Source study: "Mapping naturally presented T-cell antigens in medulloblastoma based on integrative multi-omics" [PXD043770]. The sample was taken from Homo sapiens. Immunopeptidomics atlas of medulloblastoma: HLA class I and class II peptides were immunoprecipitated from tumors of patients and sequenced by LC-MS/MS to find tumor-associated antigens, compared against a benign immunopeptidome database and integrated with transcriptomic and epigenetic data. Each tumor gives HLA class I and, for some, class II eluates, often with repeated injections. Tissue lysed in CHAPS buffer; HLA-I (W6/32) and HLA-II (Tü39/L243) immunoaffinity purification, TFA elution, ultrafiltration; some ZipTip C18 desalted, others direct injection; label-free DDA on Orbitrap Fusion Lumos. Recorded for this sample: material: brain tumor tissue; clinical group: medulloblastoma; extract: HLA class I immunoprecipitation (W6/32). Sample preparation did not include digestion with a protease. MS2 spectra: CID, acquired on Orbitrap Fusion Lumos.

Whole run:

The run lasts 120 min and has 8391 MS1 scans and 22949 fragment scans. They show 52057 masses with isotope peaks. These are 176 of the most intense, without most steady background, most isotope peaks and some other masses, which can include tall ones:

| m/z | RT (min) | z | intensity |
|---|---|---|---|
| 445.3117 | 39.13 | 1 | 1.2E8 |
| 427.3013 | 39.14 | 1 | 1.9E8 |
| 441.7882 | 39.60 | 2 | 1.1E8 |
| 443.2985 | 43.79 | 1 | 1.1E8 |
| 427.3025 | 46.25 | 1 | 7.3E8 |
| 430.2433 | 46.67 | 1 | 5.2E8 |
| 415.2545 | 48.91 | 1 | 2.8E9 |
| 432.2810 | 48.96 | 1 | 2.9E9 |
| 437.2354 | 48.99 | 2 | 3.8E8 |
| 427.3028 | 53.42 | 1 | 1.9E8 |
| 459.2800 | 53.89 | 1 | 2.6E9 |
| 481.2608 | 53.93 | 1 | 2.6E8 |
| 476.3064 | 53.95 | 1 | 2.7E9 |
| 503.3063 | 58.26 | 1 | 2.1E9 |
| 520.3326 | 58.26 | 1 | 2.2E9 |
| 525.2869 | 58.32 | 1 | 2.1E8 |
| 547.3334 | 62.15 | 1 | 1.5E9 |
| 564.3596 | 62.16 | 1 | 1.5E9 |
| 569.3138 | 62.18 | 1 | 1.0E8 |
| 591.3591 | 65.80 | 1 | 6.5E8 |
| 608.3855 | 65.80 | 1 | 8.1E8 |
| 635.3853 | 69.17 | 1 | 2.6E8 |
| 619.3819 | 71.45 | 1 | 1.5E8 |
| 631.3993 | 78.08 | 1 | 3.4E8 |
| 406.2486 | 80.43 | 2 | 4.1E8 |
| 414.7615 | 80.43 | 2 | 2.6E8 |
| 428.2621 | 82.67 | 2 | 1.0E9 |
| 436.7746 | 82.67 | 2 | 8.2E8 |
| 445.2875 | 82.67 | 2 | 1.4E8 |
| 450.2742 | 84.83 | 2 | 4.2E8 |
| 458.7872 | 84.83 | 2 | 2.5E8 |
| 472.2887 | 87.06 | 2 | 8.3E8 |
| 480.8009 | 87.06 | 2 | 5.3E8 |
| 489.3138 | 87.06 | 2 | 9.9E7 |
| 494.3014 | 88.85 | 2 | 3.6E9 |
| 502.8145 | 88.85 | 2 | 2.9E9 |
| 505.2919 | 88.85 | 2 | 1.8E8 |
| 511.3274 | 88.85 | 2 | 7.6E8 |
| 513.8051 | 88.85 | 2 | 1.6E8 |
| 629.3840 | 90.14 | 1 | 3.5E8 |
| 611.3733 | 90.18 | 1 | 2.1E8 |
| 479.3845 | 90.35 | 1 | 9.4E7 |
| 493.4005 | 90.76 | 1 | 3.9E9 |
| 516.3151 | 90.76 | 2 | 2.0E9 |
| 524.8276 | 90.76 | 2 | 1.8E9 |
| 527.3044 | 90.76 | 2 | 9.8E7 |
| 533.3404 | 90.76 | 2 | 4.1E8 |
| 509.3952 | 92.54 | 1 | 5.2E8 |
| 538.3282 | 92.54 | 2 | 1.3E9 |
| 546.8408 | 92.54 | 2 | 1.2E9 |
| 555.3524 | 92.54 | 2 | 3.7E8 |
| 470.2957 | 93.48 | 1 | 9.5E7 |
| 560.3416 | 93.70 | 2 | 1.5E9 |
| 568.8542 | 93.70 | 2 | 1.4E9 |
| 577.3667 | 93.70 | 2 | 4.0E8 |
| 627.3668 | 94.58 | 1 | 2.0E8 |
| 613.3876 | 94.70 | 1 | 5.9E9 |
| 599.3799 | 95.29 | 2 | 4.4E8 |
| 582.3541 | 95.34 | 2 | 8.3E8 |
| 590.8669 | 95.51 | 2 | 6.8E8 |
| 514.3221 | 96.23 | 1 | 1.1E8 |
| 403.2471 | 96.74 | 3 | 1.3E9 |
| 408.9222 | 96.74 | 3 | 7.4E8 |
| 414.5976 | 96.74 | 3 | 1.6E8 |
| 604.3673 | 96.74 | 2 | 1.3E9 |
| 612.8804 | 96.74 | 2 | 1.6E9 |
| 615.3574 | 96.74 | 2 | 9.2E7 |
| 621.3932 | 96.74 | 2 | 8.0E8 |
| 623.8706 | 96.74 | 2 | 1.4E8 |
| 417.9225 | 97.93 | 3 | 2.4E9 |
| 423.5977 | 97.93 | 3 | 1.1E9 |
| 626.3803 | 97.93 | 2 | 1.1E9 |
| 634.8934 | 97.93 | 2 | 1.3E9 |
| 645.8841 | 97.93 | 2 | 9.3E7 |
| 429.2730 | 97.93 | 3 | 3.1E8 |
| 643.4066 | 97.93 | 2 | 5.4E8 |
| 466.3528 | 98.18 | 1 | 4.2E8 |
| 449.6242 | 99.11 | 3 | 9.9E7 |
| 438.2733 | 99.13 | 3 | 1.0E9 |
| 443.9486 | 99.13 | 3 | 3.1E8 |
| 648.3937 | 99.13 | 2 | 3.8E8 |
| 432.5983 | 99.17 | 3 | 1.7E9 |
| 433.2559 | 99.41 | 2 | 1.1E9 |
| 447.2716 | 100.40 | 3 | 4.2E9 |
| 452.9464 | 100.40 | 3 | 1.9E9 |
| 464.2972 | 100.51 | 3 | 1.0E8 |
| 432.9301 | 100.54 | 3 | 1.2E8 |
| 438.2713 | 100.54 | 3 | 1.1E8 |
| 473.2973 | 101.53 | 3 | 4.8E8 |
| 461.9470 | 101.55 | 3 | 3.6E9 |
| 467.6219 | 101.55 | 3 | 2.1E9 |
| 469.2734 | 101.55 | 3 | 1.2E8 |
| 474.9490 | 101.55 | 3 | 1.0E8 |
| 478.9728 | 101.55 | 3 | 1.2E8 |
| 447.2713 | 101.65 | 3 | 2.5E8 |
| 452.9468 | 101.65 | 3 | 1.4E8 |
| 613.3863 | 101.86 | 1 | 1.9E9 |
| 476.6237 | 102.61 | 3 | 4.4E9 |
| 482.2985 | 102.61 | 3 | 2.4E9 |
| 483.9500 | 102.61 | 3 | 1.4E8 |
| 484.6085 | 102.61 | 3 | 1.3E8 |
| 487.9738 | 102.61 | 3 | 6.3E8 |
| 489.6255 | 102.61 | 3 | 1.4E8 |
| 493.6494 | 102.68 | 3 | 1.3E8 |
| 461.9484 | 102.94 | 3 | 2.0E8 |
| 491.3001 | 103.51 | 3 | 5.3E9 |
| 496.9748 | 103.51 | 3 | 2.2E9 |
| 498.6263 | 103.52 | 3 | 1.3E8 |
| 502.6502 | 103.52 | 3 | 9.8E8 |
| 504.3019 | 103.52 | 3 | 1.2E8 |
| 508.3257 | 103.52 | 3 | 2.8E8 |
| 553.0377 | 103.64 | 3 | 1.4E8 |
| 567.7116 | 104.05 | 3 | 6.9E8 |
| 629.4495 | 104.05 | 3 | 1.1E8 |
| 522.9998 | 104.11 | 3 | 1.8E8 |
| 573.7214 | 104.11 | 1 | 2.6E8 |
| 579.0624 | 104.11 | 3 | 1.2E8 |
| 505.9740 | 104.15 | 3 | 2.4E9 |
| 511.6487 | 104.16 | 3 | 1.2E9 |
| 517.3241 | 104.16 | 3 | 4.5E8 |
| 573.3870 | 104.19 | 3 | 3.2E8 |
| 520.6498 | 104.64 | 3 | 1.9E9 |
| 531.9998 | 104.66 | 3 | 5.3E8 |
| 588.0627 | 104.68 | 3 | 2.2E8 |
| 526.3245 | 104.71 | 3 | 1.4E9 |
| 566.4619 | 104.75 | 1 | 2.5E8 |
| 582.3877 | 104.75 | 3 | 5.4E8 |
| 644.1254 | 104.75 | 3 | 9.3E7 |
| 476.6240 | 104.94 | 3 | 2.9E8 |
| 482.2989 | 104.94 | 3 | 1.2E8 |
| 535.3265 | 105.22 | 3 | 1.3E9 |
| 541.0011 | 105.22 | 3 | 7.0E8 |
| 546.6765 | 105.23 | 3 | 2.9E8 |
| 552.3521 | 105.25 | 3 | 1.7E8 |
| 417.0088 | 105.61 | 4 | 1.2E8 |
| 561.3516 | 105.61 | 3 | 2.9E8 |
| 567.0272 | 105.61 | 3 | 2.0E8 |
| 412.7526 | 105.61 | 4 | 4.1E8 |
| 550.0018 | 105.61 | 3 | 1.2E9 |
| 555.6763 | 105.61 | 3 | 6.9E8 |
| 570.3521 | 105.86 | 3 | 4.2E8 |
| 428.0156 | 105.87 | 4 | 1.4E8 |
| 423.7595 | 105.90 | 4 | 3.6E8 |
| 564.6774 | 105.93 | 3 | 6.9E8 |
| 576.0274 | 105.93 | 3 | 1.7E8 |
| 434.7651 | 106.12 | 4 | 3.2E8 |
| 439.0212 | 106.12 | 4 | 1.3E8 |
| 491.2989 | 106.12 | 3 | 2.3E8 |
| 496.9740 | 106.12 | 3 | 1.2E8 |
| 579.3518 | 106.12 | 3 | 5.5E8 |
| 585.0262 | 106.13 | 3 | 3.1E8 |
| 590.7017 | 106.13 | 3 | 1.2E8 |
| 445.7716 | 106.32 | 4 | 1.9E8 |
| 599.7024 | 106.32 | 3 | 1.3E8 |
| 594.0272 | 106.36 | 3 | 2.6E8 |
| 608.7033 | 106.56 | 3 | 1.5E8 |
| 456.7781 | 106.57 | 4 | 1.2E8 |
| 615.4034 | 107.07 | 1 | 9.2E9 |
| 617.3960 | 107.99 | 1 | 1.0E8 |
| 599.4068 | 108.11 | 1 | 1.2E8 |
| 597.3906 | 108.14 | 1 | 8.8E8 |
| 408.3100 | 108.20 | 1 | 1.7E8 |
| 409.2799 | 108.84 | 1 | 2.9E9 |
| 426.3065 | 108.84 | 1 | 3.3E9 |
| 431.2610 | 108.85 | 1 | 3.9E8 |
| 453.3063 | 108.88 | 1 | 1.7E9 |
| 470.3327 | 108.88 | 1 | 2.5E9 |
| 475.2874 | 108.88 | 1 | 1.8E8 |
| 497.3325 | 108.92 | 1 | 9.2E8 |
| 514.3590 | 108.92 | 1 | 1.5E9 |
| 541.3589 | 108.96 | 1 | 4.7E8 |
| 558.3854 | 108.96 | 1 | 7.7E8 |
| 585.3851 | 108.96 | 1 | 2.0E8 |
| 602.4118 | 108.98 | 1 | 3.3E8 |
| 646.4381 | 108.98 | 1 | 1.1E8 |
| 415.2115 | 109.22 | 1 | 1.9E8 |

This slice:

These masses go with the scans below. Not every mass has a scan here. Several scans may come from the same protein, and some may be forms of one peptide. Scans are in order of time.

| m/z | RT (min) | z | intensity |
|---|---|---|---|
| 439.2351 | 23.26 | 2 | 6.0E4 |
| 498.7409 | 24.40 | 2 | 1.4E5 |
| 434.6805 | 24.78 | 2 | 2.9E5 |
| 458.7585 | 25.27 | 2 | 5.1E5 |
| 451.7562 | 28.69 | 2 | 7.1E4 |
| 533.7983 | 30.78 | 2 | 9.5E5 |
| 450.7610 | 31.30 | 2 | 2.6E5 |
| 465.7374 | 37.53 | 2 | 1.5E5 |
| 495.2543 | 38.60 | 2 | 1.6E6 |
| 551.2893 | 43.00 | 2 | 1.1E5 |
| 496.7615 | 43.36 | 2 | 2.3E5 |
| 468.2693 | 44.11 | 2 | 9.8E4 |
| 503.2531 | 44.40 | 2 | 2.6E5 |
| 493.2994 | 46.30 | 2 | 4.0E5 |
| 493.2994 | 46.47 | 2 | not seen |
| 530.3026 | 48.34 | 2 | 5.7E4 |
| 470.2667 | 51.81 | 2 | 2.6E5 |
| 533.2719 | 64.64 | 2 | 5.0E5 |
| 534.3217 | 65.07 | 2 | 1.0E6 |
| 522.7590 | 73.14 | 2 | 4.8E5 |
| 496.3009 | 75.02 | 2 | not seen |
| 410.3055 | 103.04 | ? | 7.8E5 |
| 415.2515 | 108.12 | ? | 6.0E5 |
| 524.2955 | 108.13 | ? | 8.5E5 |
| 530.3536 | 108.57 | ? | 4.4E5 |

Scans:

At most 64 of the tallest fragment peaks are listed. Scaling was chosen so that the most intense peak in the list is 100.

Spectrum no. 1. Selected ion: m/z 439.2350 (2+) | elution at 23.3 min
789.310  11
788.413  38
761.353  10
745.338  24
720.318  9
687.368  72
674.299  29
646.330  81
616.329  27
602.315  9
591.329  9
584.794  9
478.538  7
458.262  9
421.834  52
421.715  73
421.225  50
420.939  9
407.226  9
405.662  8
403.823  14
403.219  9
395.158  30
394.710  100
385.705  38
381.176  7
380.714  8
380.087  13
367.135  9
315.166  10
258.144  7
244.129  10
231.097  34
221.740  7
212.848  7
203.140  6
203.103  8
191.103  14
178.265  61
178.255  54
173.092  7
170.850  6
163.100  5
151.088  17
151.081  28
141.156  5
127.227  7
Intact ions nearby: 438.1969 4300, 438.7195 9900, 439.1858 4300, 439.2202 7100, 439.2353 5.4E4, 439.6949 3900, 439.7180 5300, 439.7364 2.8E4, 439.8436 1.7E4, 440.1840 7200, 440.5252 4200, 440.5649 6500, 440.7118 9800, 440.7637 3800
Proposed peptide: KESLSAATA
Match confidence: 90%
Source protein: Intermembrane lipid transfer protein VPS13C (VPS13C, Q709C8)
Peak labels:
| m/z | ion |
|---|---|
| 394.710 | b8++ |
| 687.368 | b7 |
| 788.413 | b8 |
| 385.705 | b8-H2O++ |
| 616.329 | b6 |
| 191.103 | y2 |
| 315.166 | y4-H2O |
| 244.129 | y3-H2O |
| 458.262 | b4 |
| 602.315 | y7-H2O |
| 258.144 | b2 |
| 173.092 | y2-H2O |

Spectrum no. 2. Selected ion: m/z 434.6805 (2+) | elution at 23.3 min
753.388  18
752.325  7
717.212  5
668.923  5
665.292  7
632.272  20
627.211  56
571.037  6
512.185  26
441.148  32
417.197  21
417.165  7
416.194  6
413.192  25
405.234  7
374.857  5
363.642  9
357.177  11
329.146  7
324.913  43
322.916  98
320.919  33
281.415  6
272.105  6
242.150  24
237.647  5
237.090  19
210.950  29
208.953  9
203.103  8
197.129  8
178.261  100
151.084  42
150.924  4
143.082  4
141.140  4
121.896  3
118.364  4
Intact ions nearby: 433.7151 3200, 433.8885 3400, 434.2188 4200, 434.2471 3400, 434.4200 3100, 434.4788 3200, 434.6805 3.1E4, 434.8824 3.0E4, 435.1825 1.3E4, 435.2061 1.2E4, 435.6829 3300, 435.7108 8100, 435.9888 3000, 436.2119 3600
Proposed peptide: QLDACTMS
Match confidence: 98%
Source protein: Caspase recruitment domain-containing protein 11 (CARD11, Q9BXL7)
Peak labels:
| m/z | ion |
|---|---|
| 627.211 | y6 |
| 441.148 | y4 |
| 512.185 | y5 |
| 242.150 | b2 |
| 632.272 | b6 |
| 237.090 | y2 |
| 357.177 | b3 |

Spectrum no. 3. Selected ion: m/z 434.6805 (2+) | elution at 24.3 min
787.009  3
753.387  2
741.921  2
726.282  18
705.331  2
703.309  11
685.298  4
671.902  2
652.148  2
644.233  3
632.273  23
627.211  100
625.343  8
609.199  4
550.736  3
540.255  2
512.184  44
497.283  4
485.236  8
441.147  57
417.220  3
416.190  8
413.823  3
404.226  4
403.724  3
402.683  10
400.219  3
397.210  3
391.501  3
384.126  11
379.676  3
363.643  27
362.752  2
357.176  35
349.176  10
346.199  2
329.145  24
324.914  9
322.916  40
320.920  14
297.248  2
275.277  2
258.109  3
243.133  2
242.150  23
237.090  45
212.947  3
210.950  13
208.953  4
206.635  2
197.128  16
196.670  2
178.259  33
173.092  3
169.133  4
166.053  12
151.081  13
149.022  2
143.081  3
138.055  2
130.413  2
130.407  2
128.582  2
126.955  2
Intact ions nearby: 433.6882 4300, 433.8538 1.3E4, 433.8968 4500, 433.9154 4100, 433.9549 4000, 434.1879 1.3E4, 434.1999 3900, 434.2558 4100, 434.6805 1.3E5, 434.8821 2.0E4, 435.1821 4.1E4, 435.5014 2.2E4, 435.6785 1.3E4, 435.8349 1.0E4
Same precursor as scan 2. The peaks in common include that scan's b2, b3, b6, y2, y4, y5 and y6.
Proposed peptide: QLDACTMS
Match confidence: 80%
Close rivals: LQDQSMM[Oxidation], 5%
Source protein: Caspase recruitment domain-containing protein 11 (CARD11, Q9BXL7), if the peptide is right
Peak labels, taking the likeliest candidate:
| m/z | ion |
|---|---|
| 627.211 | y6 |
| 441.147 | y4 |
| 237.090 | y2 |
| 512.184 | y5 |
| 357.176 | b3 |
| 242.150 | b2 |
| 632.273 | b6 |
| 609.199 | y6-H2O |

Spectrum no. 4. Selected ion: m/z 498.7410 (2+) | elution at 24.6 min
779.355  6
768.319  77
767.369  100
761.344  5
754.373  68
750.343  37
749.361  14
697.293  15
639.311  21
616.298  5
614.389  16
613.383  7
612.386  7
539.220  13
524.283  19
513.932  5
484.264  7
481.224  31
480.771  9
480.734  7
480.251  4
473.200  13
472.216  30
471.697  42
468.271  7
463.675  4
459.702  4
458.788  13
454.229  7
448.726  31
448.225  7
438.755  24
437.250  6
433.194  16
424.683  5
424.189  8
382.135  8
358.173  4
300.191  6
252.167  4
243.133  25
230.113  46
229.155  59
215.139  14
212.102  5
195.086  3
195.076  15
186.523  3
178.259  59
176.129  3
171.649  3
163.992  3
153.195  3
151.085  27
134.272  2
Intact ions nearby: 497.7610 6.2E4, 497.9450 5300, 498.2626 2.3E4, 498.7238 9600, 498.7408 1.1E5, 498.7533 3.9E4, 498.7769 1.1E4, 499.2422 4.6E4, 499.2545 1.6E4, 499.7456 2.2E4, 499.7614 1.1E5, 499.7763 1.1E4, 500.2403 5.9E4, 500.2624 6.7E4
Proposed peptide: TQQDSHAPL
Match confidence: 99%
Source protein: ATP-dependent RNA helicase DHX30 (DHX30, Q7L2E3)
Peak labels:
| m/z | ion |
|---|---|
| 767.369 | y7 |
| 229.155 | y2 |
| 230.113 | b2 |
| 750.343 | y7-NH3 |
| 639.311 | y6 |
| 524.283 | y5 |
| 433.194 | b8++ |
| 697.293 | b6 |
| 749.361 | y7-H2O |
| 473.200 | b4 |
| 424.189 | b8-H2O++ |
| 437.250 | y4 |
| 300.191 | y3 |
| 212.102 | b2-H2O |
| 424.683 | b8-NH3++ |
| 358.173 | b3 |

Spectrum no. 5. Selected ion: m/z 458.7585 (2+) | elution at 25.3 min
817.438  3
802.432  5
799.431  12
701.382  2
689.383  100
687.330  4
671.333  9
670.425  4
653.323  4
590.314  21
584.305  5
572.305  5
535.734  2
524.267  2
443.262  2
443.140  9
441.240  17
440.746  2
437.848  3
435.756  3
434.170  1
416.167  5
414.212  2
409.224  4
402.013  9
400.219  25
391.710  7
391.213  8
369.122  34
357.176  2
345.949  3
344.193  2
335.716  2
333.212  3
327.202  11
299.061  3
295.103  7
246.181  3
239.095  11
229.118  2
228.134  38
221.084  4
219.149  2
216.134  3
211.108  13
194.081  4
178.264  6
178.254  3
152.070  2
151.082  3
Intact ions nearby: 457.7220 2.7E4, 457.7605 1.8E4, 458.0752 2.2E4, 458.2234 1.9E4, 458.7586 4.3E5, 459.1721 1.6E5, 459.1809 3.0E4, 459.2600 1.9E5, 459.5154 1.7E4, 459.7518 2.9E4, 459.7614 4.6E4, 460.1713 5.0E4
Proposed peptide: VQVEQSKV
Match confidence: 99%
Source protein: Septin-7 (SEPTIN7, Q16181)
Peak labels:
| m/z | ion |
|---|---|
| 689.383 | y6 |
| 228.134 | b2 |
| 400.219 | b7++ |
| 590.314 | y5 |
| 211.108 | b2-NH3 |
| 799.431 | b7 |
| 327.202 | b3 |
| 671.333 | b6 |
| 391.213 | b7-H2O++ |
| 391.710 | b7-NH3++ |
| 584.305 | b5 |
| 572.305 | y5-H2O |
| 409.224 | y7++ |
| 653.323 | b6-H2O |
| 817.438 | y7 |
| 333.212 | y3 |
| 216.134 | int(SK) |
| 246.181 | y2 |
| 229.118 | int(VE) |
| 344.193 | int(QSK) |
| 357.176 | int(QVE) |
| 443.262 | y4-H2O |

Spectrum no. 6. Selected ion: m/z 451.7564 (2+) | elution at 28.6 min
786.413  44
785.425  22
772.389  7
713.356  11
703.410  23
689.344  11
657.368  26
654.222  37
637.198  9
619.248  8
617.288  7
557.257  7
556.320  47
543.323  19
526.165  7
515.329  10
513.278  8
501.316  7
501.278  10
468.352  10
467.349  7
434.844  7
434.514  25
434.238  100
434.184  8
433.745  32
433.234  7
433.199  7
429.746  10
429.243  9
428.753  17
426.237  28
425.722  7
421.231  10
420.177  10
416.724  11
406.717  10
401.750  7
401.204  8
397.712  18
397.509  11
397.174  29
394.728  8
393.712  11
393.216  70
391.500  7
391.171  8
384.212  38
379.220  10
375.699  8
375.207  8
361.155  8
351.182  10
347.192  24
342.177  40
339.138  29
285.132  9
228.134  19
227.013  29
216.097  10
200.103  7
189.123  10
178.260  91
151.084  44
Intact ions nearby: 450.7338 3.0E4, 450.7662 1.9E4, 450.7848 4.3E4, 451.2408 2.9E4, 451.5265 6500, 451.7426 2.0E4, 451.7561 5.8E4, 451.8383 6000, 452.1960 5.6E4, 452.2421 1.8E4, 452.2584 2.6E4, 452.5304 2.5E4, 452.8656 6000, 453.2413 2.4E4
Proposed peptide: SQRALTQV
Match confidence: 90%
Source protein: Exocyst complex component 3-like protein 4 (EXOC3L4, Q17RC7)
Peak labels:
| m/z | ion |
|---|---|
| 393.216 | b7++ |
| 556.320 | b5 |
| 384.212 | b7-H2O++ |
| 657.368 | b6 |
| 347.192 | y3 |
| 785.425 | b7 |
| 228.134 | y2-H2O |
| 216.097 | b2 |

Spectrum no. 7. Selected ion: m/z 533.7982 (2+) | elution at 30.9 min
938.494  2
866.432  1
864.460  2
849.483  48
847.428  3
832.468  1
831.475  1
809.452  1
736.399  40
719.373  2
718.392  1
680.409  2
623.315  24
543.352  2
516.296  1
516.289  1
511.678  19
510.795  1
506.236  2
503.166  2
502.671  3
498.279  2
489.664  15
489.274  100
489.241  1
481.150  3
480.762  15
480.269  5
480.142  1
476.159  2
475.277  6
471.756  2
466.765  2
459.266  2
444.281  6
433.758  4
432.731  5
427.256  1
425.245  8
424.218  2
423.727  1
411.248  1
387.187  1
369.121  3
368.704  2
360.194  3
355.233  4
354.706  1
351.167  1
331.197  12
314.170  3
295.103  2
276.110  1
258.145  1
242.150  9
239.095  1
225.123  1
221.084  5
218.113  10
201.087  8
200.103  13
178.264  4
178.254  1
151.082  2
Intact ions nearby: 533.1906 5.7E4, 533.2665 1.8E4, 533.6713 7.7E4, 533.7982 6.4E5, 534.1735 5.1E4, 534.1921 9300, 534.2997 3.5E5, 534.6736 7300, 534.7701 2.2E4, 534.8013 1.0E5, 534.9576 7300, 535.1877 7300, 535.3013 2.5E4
Proposed peptide: KEEHVIIQA
Match confidence: 99%
Source protein: HLA class II histocompatibility antigen, DR alpha chain (HLA-DRA, P01903)
Peak labels:
| m/z | ion |
|---|---|
| 489.274 | b8++ |
| 849.483 | b7 |
| 736.399 | b6 |
| 623.315 | b5 |
| 480.762 | b8-NH3++ |
| 200.103 | y2-H2O |
| 331.197 | y3 |
| 218.113 | y2 |
| 242.150 | int(IQ) |
| 425.245 | b7++ |
| 201.087 | y2-NH3 |
| 444.281 | y4 |
| 480.269 | b8-H2O++ |
| 355.233 | int(IIQ) |
| 360.194 | b6-NH3++ |
| 314.170 | y3-NH3 |
| 938.494 | y8 |
| 506.236 | b4-H2O |
| 680.409 | y6 |
| 368.704 | b6++ |
| 719.373 | b6-NH3 |
| 543.352 | y5 |
| 809.452 | y7 |
| 387.187 | b3 |
| 718.392 | b6-H2O |
| 831.475 | b7-H2O |
| 427.256 | y4-NH3 |
| 258.145 | b2 |

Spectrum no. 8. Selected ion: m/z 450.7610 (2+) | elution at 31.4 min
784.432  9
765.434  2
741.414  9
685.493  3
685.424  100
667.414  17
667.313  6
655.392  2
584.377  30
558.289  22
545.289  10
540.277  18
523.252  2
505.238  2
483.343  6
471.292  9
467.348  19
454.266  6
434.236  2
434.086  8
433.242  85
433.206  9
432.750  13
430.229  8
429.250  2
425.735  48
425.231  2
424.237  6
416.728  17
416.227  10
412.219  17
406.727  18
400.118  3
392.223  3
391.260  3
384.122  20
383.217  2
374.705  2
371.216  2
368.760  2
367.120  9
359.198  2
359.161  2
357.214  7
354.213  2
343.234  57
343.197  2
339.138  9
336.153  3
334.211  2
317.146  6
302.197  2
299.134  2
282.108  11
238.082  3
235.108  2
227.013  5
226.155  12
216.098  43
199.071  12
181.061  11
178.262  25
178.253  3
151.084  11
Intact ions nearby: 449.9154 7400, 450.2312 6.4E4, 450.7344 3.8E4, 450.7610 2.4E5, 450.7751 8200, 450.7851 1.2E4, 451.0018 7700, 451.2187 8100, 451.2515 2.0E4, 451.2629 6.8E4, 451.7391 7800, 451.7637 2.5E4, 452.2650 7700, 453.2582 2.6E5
Proposed peptide: SQTIQPKV
Match confidence: 99%
Source protein: Cyclin-dependent kinase 13 (CDK13, Q14004)
Peak labels:
| m/z | ion |
|---|---|
| 685.424 | y6 |
| 343.234 | y3 |
| 216.098 | b2 |
| 584.377 | y5 |
| 558.289 | b5 |
| 540.277 | b5-H2O |
| 667.414 | y6-H2O |
| 412.219 | b4-H2O |
| 199.071 | b2-NH3 |
| 226.155 | int(PK) |
| 471.292 | y4 |
| 430.229 | b4 |
| 454.266 | y4-NH3 |
| 317.146 | b3 |
| 392.223 | b7++ |
| 354.213 | int(QPK) |
| 383.217 | b7-H2O++ |
| 334.211 | y6-H2O++ |
| 299.134 | b3-H2O |
| 343.197 | int(QTI) |

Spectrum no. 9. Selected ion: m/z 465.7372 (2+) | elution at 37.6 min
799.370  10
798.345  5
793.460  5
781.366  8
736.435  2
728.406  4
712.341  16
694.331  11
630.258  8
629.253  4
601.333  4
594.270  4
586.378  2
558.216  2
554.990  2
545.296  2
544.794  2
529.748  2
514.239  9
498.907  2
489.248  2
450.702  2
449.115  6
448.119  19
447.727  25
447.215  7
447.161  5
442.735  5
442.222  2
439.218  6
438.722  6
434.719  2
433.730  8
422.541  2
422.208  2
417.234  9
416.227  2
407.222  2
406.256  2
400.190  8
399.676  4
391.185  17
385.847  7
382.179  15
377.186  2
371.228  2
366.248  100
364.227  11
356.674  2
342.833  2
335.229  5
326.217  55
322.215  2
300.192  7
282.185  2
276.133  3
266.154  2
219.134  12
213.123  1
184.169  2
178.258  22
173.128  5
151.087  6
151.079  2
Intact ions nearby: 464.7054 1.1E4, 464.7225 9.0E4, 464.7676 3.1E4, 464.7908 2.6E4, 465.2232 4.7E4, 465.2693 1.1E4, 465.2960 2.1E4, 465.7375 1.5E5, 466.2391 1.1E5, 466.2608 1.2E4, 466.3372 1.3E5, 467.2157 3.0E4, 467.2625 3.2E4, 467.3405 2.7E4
Proposed peptide: FQHTPTSI
Match confidence: 95%
Source protein: Inactive histone-lysine N-methyltransferase 2E (KMT2E, Q8IZD2)
Peak labels:
| m/z | ion |
|---|---|
| 391.185 | b7-H2O++ |
| 712.341 | b6 |
| 219.134 | y2 |
| 694.331 | b6-H2O |
| 799.370 | b7 |
| 417.234 | y4 |
| 514.239 | b4 |
| 400.190 | b7++ |
| 781.366 | b7-H2O |
| 594.270 | b5-NH3 |
| 276.133 | b2 |
| 356.674 | b6++ |

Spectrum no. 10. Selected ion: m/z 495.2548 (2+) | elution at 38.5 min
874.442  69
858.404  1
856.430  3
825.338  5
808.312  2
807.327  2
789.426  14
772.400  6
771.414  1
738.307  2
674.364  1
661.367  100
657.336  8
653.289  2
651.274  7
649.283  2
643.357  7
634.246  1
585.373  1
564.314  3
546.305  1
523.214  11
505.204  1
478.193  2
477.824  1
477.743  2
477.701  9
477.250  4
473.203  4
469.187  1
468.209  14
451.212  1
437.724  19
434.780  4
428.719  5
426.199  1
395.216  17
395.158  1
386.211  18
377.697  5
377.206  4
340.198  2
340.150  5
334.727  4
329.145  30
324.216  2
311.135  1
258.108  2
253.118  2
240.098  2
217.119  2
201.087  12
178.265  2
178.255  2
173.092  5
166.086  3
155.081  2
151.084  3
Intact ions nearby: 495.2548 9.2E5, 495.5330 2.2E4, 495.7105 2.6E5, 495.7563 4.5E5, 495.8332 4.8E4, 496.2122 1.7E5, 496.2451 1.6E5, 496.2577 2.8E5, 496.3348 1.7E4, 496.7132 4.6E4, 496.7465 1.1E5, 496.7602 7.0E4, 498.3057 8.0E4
Proposed peptide: AEQPPHLTP
Match confidence: 99%
Source protein: Phosphoserine phosphatase (PSPH, P78330)
Peak labels:
| m/z | ion |
|---|---|
| 661.367 | y6 |
| 874.442 | b8 |
| 329.145 | b3 |
| 437.724 | b8++ |
| 386.211 | y7-H2O++ |
| 395.216 | y7++ |
| 789.426 | y7 |
| 201.087 | b2 |
| 643.357 | y6-H2O |
| 772.400 | y7-NH3 |
| 173.092 | a2 |
| 428.719 | b8-H2O++ |
| 856.430 | b8-H2O |
| 564.314 | y5 |
| 217.119 | y2 |
| 258.108 | int(EQ) |
| 240.098 | int(EQ-H2O) |
| 771.414 | y7-H2O |
| 546.305 | y5-H2O |
| 311.135 | b3-H2O |
| 426.199 | b4 |
Likely interfering peptide: SSYGQQSSF (2+), giving y1 166.086, y2 253.118, y3 340.150, b4 395.158, y4 468.209, b5 523.214, b6 651.274, y6 653.289, b7 738.307, b8 825.338

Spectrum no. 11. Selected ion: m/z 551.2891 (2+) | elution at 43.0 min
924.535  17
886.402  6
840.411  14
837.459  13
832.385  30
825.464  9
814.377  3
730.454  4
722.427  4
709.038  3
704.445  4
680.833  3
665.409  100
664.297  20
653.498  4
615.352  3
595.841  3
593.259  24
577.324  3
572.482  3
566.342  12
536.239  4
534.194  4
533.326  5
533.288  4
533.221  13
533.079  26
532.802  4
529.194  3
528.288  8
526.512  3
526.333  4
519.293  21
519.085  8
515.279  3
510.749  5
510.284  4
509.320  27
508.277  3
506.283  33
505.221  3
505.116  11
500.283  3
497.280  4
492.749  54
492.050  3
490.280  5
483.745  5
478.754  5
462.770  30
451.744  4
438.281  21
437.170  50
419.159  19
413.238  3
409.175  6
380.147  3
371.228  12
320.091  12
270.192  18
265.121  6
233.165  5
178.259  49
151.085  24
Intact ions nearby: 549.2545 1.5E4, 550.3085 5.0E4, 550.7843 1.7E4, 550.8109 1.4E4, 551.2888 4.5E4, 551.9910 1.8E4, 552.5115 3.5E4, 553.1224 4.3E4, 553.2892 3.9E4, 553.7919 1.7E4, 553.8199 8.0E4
Proposed peptide: RLPAAGVGDM[Oxidation]V
Match confidence: 99%
Source protein: Large ribosomal subunit protein uL14 (RPL23, P62829)
Peak labels:
| m/z | ion |
|---|---|
| 665.409 | b7 |
| 492.749 | b10++ |
| 437.170 | y4 |
| 832.385 | y9 |
| 509.320 | b5 |
| 593.259 | y6 |
| 519.293 | precursor-CH4SO++ |
| 438.281 | b4 |
| 664.297 | y7 |
| 419.159 | y4-H2O |
| 270.192 | b2 |
| 837.459 | b9 |
| 320.091 | int(GDM[Oxidation]) |
| 566.342 | b6 |
| 265.121 | y2 |
| 483.745 | b10-H2O++ |
| 536.239 | y5 |
| 722.427 | b8 |
| 814.377 | y9-H2O |
| 380.147 | y3 |

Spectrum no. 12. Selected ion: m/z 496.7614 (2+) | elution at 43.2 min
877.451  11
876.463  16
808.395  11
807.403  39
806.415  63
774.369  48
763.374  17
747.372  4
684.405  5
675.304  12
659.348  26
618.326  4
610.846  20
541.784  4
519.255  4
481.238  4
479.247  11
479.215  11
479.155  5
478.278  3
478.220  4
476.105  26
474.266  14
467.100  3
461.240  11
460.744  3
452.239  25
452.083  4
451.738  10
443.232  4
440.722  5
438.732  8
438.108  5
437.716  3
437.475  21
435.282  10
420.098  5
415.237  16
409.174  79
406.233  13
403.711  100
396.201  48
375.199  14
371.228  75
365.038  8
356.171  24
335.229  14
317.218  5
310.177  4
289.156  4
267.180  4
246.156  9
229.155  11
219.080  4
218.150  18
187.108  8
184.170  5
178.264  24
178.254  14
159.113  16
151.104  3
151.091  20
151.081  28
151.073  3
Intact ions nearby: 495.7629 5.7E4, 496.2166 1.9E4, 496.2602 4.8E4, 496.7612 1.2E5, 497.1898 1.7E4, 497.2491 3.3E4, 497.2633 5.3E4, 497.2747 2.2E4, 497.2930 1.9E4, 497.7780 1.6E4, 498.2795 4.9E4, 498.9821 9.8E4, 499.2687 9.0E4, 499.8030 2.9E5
Proposed peptide: SVFGQVERA
Match confidence: 99%
Source protein: Non-POU domain-containing octamer-binding protein (NONO, Q15233)
Peak labels:
| m/z | ion |
|---|---|
| 403.711 | y7++ |
| 806.415 | y7 |
| 659.348 | y6 |
| 452.239 | b8++ |
| 159.113 | a2 |
| 375.199 | y3 |
| 474.266 | y4 |
| 246.156 | y2 |
| 187.108 | b2 |
| 443.232 | b8-H2O++ |
| 618.326 | b6 |
| 747.372 | b7 |
| 519.255 | b5 |

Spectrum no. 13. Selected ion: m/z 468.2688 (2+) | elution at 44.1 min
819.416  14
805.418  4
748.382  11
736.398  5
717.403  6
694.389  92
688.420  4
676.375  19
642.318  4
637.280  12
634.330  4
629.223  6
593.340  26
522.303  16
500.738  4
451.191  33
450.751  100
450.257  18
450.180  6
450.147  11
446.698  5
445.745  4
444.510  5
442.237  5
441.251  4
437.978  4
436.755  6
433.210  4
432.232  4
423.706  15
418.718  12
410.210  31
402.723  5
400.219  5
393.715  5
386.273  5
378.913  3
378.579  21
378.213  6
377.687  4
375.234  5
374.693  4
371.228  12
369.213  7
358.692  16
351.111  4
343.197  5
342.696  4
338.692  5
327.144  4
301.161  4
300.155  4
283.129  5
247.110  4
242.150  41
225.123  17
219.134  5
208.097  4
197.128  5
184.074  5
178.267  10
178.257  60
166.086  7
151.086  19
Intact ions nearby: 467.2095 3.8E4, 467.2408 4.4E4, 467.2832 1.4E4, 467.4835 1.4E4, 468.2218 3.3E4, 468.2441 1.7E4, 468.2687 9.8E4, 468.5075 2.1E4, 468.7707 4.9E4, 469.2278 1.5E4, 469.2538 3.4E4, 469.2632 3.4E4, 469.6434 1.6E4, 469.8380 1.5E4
Proposed peptide: LQTAFRTV
Match confidence: 85%
Close rivals: LQTFARTV, 10%
Source protein: Kelch repeat and BTB domain-containing protein 2 (KBTBD2, Q8IY47)
Peak labels, taking the likeliest candidate:
| m/z | ion |
|---|---|
| 694.389 | y6 |
| 242.150 | b2 |
| 593.340 | y5 |
| 676.375 | y6-H2O |
| 225.123 | b2-NH3 |
| 522.303 | y4 |
| 717.403 | b6 |
| 219.134 | y2 |
| 375.234 | y3 |
| 338.692 | y6-H2O++ |
| 402.723 | y7-H2O++ |
| 343.197 | b3 |
| 805.418 | y7-NH3 |

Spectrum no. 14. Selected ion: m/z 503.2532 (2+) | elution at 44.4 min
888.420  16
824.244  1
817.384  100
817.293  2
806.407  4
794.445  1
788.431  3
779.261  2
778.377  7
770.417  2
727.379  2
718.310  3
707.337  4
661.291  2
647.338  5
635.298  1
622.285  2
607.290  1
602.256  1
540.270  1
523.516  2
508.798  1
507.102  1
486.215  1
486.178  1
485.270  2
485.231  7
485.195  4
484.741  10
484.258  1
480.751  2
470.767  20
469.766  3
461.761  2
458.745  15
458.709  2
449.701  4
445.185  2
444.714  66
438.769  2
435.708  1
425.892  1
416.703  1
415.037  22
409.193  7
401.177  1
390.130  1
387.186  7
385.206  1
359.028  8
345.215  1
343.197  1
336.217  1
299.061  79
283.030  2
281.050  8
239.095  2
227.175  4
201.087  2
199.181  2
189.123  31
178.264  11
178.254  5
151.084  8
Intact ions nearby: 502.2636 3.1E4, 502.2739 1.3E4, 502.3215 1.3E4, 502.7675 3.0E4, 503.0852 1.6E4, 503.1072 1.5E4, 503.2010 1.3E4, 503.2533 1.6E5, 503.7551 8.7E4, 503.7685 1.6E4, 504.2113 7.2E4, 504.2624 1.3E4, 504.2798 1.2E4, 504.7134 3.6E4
Proposed peptide: REDPYGVAV
Match confidence: 85%
Source protein: Putative divalent cation/proton antiporter TMEM165 (TMEM165, Q9HC07)
Peak labels:
| m/z | ion |
|---|---|
| 817.384 | b7 |
| 444.714 | b8++ |
| 189.123 | y2 |
| 888.420 | b8 |
| 409.193 | b7++ |
| 718.310 | b6 |
| 661.291 | b5 |
| 401.177 | b3 |
| 435.708 | b8-H2O++ |
| 345.215 | y4 |

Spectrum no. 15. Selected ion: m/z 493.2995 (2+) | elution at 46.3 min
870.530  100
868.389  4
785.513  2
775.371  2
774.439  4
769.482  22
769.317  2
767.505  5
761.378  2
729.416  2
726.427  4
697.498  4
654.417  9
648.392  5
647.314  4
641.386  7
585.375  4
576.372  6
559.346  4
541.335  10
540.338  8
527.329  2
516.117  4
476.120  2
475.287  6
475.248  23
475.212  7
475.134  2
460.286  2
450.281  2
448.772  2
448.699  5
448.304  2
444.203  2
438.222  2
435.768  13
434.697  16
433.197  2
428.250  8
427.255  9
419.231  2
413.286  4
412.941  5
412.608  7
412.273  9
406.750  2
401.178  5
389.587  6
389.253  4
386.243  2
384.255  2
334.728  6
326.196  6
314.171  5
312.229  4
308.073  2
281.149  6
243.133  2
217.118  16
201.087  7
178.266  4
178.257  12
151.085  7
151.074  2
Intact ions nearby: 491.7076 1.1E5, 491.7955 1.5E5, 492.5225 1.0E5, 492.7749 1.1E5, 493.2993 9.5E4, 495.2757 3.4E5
Proposed peptide: AEIIITKTP
Match confidence: 99%
Source protein: Zinc fingers and homeoboxes protein 3 (ZHX3, Q9H4I2)
Peak labels:
| m/z | ion |
|---|---|
| 870.530 | b8 |
| 769.482 | b7 |
| 217.118 | y2 |
| 435.768 | b8++ |
| 541.335 | y5-H2O |
| 654.417 | y6-H2O |
| 427.255 | b4 |
| 540.338 | b5 |
| 428.250 | y4-H2O |
| 201.087 | b2 |
| 641.386 | b6 |
| 314.171 | b3 |
| 767.505 | y7-H2O |
| 559.346 | y5 |
| 243.133 | int(EI) |
| 448.772 | y8-H2O++ |
| 384.255 | y7-H2O++ |
| 785.513 | y7 |

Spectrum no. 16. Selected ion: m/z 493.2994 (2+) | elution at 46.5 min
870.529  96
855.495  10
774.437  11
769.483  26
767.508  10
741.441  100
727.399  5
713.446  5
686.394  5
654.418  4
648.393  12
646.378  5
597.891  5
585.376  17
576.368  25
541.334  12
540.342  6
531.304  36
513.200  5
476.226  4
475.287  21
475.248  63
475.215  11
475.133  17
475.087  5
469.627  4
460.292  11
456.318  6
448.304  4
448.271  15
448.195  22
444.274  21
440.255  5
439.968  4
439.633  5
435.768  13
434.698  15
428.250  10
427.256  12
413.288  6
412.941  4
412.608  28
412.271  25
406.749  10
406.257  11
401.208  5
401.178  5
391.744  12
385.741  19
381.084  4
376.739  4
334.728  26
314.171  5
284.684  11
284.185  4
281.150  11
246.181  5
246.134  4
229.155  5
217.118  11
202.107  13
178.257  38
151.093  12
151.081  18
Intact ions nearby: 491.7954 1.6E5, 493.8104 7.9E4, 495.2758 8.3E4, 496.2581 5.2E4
Same precursor as scan 15 and at about the same time. The peaks in common include scan 15's b3, b4, b5, b7, b8, b8++ and y2.
Proposed peptide: AEIIITKTP
Match confidence: 98%
Source protein: Zinc fingers and homeoboxes protein 3 (ZHX3, Q9H4I2)
Peak labels:
| m/z | ion |
|---|---|
| 870.529 | b8 |
| 769.483 | b7 |
| 435.768 | b8++ |
| 541.334 | y5-H2O |
| 427.256 | b4 |
| 217.118 | y2 |
| 428.250 | y4-H2O |
| 767.508 | y7-H2O |
| 456.318 | int(IITK) |
| 540.342 | b5 |
| 314.171 | b3 |
| 654.418 | y6-H2O |

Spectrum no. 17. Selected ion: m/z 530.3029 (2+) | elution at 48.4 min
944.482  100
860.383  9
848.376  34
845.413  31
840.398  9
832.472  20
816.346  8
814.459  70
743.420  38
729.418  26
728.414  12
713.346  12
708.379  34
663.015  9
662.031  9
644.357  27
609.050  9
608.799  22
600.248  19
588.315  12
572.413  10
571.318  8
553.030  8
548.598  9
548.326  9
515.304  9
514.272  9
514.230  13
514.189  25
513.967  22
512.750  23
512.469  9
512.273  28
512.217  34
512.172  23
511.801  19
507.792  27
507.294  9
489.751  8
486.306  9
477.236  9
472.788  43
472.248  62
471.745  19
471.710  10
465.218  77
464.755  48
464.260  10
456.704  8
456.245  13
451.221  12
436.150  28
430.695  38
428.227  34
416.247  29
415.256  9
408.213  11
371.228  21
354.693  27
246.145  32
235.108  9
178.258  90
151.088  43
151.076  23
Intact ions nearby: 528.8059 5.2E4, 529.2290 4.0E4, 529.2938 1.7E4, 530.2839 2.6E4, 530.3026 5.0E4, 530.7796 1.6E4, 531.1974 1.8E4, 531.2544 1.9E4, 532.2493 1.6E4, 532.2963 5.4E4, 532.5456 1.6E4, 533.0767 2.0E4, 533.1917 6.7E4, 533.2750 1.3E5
Proposed peptide: VQRIM[Oxidation]VANI
Match confidence: 99%
Source protein: Vesicle-trafficking protein SEC22b (SEC22B, O75396)
Peak labels:
| m/z | ion |
|---|---|
| 814.459 | b7 |
| 464.755 | b8++ |
| 743.420 | b6 |
| 246.145 | y2 |
| 416.247 | y4 |
| 644.357 | b5 |
| 832.472 | y7 |
| 456.245 | b8-NH3++ |
Likely interfering peptide: RISDVHFSV (2+), giving b4 472.248, b5 571.318, y5 588.315, b6 708.379

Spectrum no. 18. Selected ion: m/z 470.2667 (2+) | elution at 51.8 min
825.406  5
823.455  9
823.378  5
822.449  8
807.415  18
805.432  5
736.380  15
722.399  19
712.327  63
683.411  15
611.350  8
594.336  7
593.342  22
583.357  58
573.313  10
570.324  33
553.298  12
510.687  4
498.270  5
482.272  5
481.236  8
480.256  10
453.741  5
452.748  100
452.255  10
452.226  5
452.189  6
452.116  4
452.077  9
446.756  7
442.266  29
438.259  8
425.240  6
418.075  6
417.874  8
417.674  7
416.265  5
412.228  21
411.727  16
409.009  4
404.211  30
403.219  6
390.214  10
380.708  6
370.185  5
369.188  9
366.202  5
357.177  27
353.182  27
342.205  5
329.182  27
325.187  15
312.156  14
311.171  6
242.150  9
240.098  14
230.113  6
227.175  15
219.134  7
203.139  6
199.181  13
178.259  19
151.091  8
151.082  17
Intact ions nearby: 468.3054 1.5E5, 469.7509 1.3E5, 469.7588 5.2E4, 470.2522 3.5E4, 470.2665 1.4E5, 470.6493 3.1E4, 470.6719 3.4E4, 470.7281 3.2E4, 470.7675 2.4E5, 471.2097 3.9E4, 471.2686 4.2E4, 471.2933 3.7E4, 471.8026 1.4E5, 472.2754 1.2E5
Proposed peptide: AKELQTLH
Match confidence: 55%
Peak labels:
| m/z | ion |
|---|---|
| 570.324 | b5 |
| 442.266 | b4 |
| 329.182 | b3 |
| 593.342 | y5-H2O |
| 312.156 | b3-NH3 |
| 553.298 | b5-NH3 |
| 480.256 | y4-H2O |
| 481.236 | y4-NH3 |
| 611.350 | y5 |
| 311.171 | b3-H2O |
| 425.240 | b4-NH3 |
| 498.270 | y4 |
Likely interfering peptide: ILDDIGHGV (2+), giving b2 227.175, b3 342.205, y4 369.188, y5 482.272, y7 712.327, y8 825.406

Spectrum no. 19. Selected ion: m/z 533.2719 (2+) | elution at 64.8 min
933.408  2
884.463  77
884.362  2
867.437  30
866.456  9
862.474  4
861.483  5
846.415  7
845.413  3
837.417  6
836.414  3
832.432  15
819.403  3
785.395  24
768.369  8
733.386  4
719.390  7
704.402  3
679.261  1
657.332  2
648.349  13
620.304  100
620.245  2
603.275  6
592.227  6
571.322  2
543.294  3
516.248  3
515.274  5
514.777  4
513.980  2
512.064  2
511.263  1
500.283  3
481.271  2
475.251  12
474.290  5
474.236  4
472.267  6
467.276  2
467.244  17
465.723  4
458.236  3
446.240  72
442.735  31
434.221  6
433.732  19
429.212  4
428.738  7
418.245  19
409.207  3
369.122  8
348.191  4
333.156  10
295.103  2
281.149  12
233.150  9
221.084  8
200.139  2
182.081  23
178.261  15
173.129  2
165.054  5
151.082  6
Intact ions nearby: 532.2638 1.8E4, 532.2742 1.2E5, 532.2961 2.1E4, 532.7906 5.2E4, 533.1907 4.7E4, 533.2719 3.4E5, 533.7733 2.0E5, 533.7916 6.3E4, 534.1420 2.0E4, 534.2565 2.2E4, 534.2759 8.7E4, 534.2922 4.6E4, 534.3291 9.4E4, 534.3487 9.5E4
Proposed peptide: FANLPNQVY
Match confidence: 99%
Source protein: Septin-7 (SEPTIN7, Q16181)
Peak labels:
| m/z | ion |
|---|---|
| 620.304 | y5 |
| 884.463 | b8 |
| 446.240 | b4 |
| 867.437 | b8-NH3 |
| 785.395 | b7 |
| 182.081 | y1 |
| 418.245 | a4 |
| 281.149 | y2 |
| 333.156 | b3 |
| 866.456 | b8-H2O |
| 768.369 | b7-NH3 |
| 603.275 | y5-NH3 |
| 429.212 | b4-NH3 |
| 733.386 | y6 |
| 409.207 | y3 |
| 543.294 | b5 |
| 657.332 | b6 |

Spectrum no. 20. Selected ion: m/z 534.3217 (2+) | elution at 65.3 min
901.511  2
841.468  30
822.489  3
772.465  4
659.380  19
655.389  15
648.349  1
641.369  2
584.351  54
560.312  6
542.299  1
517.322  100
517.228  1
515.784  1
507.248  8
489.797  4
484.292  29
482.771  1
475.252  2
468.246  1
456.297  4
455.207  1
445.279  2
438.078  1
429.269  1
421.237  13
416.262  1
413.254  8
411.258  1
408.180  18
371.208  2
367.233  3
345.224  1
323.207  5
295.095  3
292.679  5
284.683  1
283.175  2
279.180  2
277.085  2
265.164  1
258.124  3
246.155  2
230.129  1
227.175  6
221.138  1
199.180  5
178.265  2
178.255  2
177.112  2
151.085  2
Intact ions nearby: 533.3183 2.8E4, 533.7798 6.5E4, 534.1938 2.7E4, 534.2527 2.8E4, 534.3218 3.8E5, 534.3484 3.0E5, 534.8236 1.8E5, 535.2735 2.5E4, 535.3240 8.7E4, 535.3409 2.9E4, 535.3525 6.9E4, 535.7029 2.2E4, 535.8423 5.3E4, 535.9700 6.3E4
Proposed peptide: LLWAPAAVRA
Match confidence: 99%
Source protein: Putative divalent cation/proton antiporter TMEM165 (TMEM165, Q9HC07)
Peak labels:
| m/z | ion |
|---|---|
| 584.351 | y6 |
| 841.468 | y8 |
| 484.292 | b4 |
| 655.389 | y7 |
| 421.237 | y8++ |
| 413.254 | b3 |
| 227.175 | b2 |
| 199.180 | a2 |
| 292.679 | y6++ |
| 456.297 | a4 |
| 489.797 | b9++ |
| 822.489 | b8 |
| 258.124 | int(WA) |
| 246.155 | y2 |
| 371.208 | int(LWA) |
| 345.224 | y3 |
| 230.129 | int(WA-CO) |
| 416.262 | y4 |

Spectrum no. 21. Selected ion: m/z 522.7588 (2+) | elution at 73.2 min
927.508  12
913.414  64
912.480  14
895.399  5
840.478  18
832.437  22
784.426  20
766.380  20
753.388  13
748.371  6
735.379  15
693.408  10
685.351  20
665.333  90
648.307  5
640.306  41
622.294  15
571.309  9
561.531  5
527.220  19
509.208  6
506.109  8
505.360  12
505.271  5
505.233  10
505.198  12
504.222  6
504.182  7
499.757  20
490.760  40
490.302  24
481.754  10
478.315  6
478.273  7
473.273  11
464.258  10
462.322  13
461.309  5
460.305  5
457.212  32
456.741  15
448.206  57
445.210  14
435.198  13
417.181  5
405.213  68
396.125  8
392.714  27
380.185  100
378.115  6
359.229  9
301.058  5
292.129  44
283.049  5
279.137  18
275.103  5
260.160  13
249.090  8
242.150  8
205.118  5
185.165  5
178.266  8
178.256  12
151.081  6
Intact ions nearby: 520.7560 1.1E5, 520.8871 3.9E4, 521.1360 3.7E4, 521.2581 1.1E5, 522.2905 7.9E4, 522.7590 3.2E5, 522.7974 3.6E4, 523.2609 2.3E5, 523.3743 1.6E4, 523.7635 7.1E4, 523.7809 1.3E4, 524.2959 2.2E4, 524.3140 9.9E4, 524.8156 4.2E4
Proposed peptide: unassigned

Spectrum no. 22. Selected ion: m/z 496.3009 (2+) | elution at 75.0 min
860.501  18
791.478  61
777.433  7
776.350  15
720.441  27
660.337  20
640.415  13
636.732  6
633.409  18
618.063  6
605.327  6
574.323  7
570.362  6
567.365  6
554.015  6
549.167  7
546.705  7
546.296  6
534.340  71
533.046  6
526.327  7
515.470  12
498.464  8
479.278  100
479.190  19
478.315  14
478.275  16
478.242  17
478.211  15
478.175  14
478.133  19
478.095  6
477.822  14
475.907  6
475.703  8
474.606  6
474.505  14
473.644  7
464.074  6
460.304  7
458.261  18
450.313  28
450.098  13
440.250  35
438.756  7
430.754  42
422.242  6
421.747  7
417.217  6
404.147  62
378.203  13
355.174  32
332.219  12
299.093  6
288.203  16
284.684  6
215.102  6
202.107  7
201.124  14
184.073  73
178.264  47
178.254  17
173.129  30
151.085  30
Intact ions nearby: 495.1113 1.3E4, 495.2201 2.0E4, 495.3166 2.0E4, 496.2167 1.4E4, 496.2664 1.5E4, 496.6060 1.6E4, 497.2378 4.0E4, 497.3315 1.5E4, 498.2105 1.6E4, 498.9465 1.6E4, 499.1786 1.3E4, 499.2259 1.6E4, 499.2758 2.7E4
Proposed peptide: SLASVFVRL
Match confidence: 99%
Source protein: Histone deacetylase 4 (HDAC4, P56524)
Peak labels:
| m/z | ion |
|---|---|
| 534.340 | y4 |
| 791.478 | y7 |
| 430.754 | b8++ |
| 440.250 | b5-H2O |
| 173.129 | a2 |
| 720.441 | y6 |
| 458.261 | b5 |
| 860.501 | b8 |
| 633.409 | y5 |
| 288.203 | y2 |
| 201.124 | b2 |
| 421.747 | b8-H2O++ |
| 605.327 | b6 |
| 422.242 | b8-NH3++ |

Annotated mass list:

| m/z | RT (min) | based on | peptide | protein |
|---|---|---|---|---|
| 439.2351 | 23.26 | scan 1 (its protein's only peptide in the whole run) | KESLSAATA | VPS13C (rests on one peptide) |
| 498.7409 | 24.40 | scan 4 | TQQDSHAPL | DHX30 |
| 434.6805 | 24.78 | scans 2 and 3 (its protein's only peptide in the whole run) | QLDACTMS | CARD11 (rests on one peptide) |
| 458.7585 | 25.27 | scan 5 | VQVEQSKV | SEPTIN7 |
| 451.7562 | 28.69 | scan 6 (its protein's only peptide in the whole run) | SQRALTQV | EXOC3L4 (rests on one peptide) |
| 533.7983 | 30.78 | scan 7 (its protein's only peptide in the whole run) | KEEHVIIQA | HLA-DRA (rests on one peptide) |
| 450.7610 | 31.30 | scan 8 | SQTIQPKV | CDK13 |
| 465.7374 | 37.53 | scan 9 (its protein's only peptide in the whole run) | FQHTPTSI | KMT2E (rests on one peptide) |
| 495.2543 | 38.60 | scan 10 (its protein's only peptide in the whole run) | AEQPPHLTP | PSPH (rests on one peptide) |
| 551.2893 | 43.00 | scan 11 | RLPAAGVGDM[Oxidation]V | RPL23 |
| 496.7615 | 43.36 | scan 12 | SVFGQVERA | NONO |
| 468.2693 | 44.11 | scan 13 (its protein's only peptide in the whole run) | LQTAFRTV | KBTBD2 (rests on one peptide) |
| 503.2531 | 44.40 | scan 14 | REDPYGVAV | TMEM165 |
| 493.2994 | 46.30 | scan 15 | AEIIITKTP | ZHX3 |
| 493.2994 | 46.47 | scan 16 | AEIIITKTP | ZHX3 |
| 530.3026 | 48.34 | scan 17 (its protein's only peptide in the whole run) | VQRIM[Oxidation]VANI | SEC22B (rests on one peptide) |
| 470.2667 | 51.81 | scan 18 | AKELQTLH (uncertain) | - |
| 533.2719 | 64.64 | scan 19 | FANLPNQVY | SEPTIN7 |
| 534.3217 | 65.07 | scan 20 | LLWAPAAVRA | TMEM165 |
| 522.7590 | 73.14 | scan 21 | unknown | - |
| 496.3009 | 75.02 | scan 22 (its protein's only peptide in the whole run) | SLASVFVRL | HDAC4 (rests on one peptide) |
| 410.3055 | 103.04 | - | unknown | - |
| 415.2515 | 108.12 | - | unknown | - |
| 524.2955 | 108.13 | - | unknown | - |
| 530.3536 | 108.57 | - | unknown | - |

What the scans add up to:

- Scans 5 and 19: 2 peptides of Septin-7 (SEPTIN7, Q16181). These scans cover residues 33-41 and 91-98 of its 437 residues.
- Scans 14 and 20: 2 peptides of Putative divalent cation/proton antiporter TMEM165 (TMEM165, Q9HC07). These scans cover residues 24-33 and 263-271 of its 324 residues.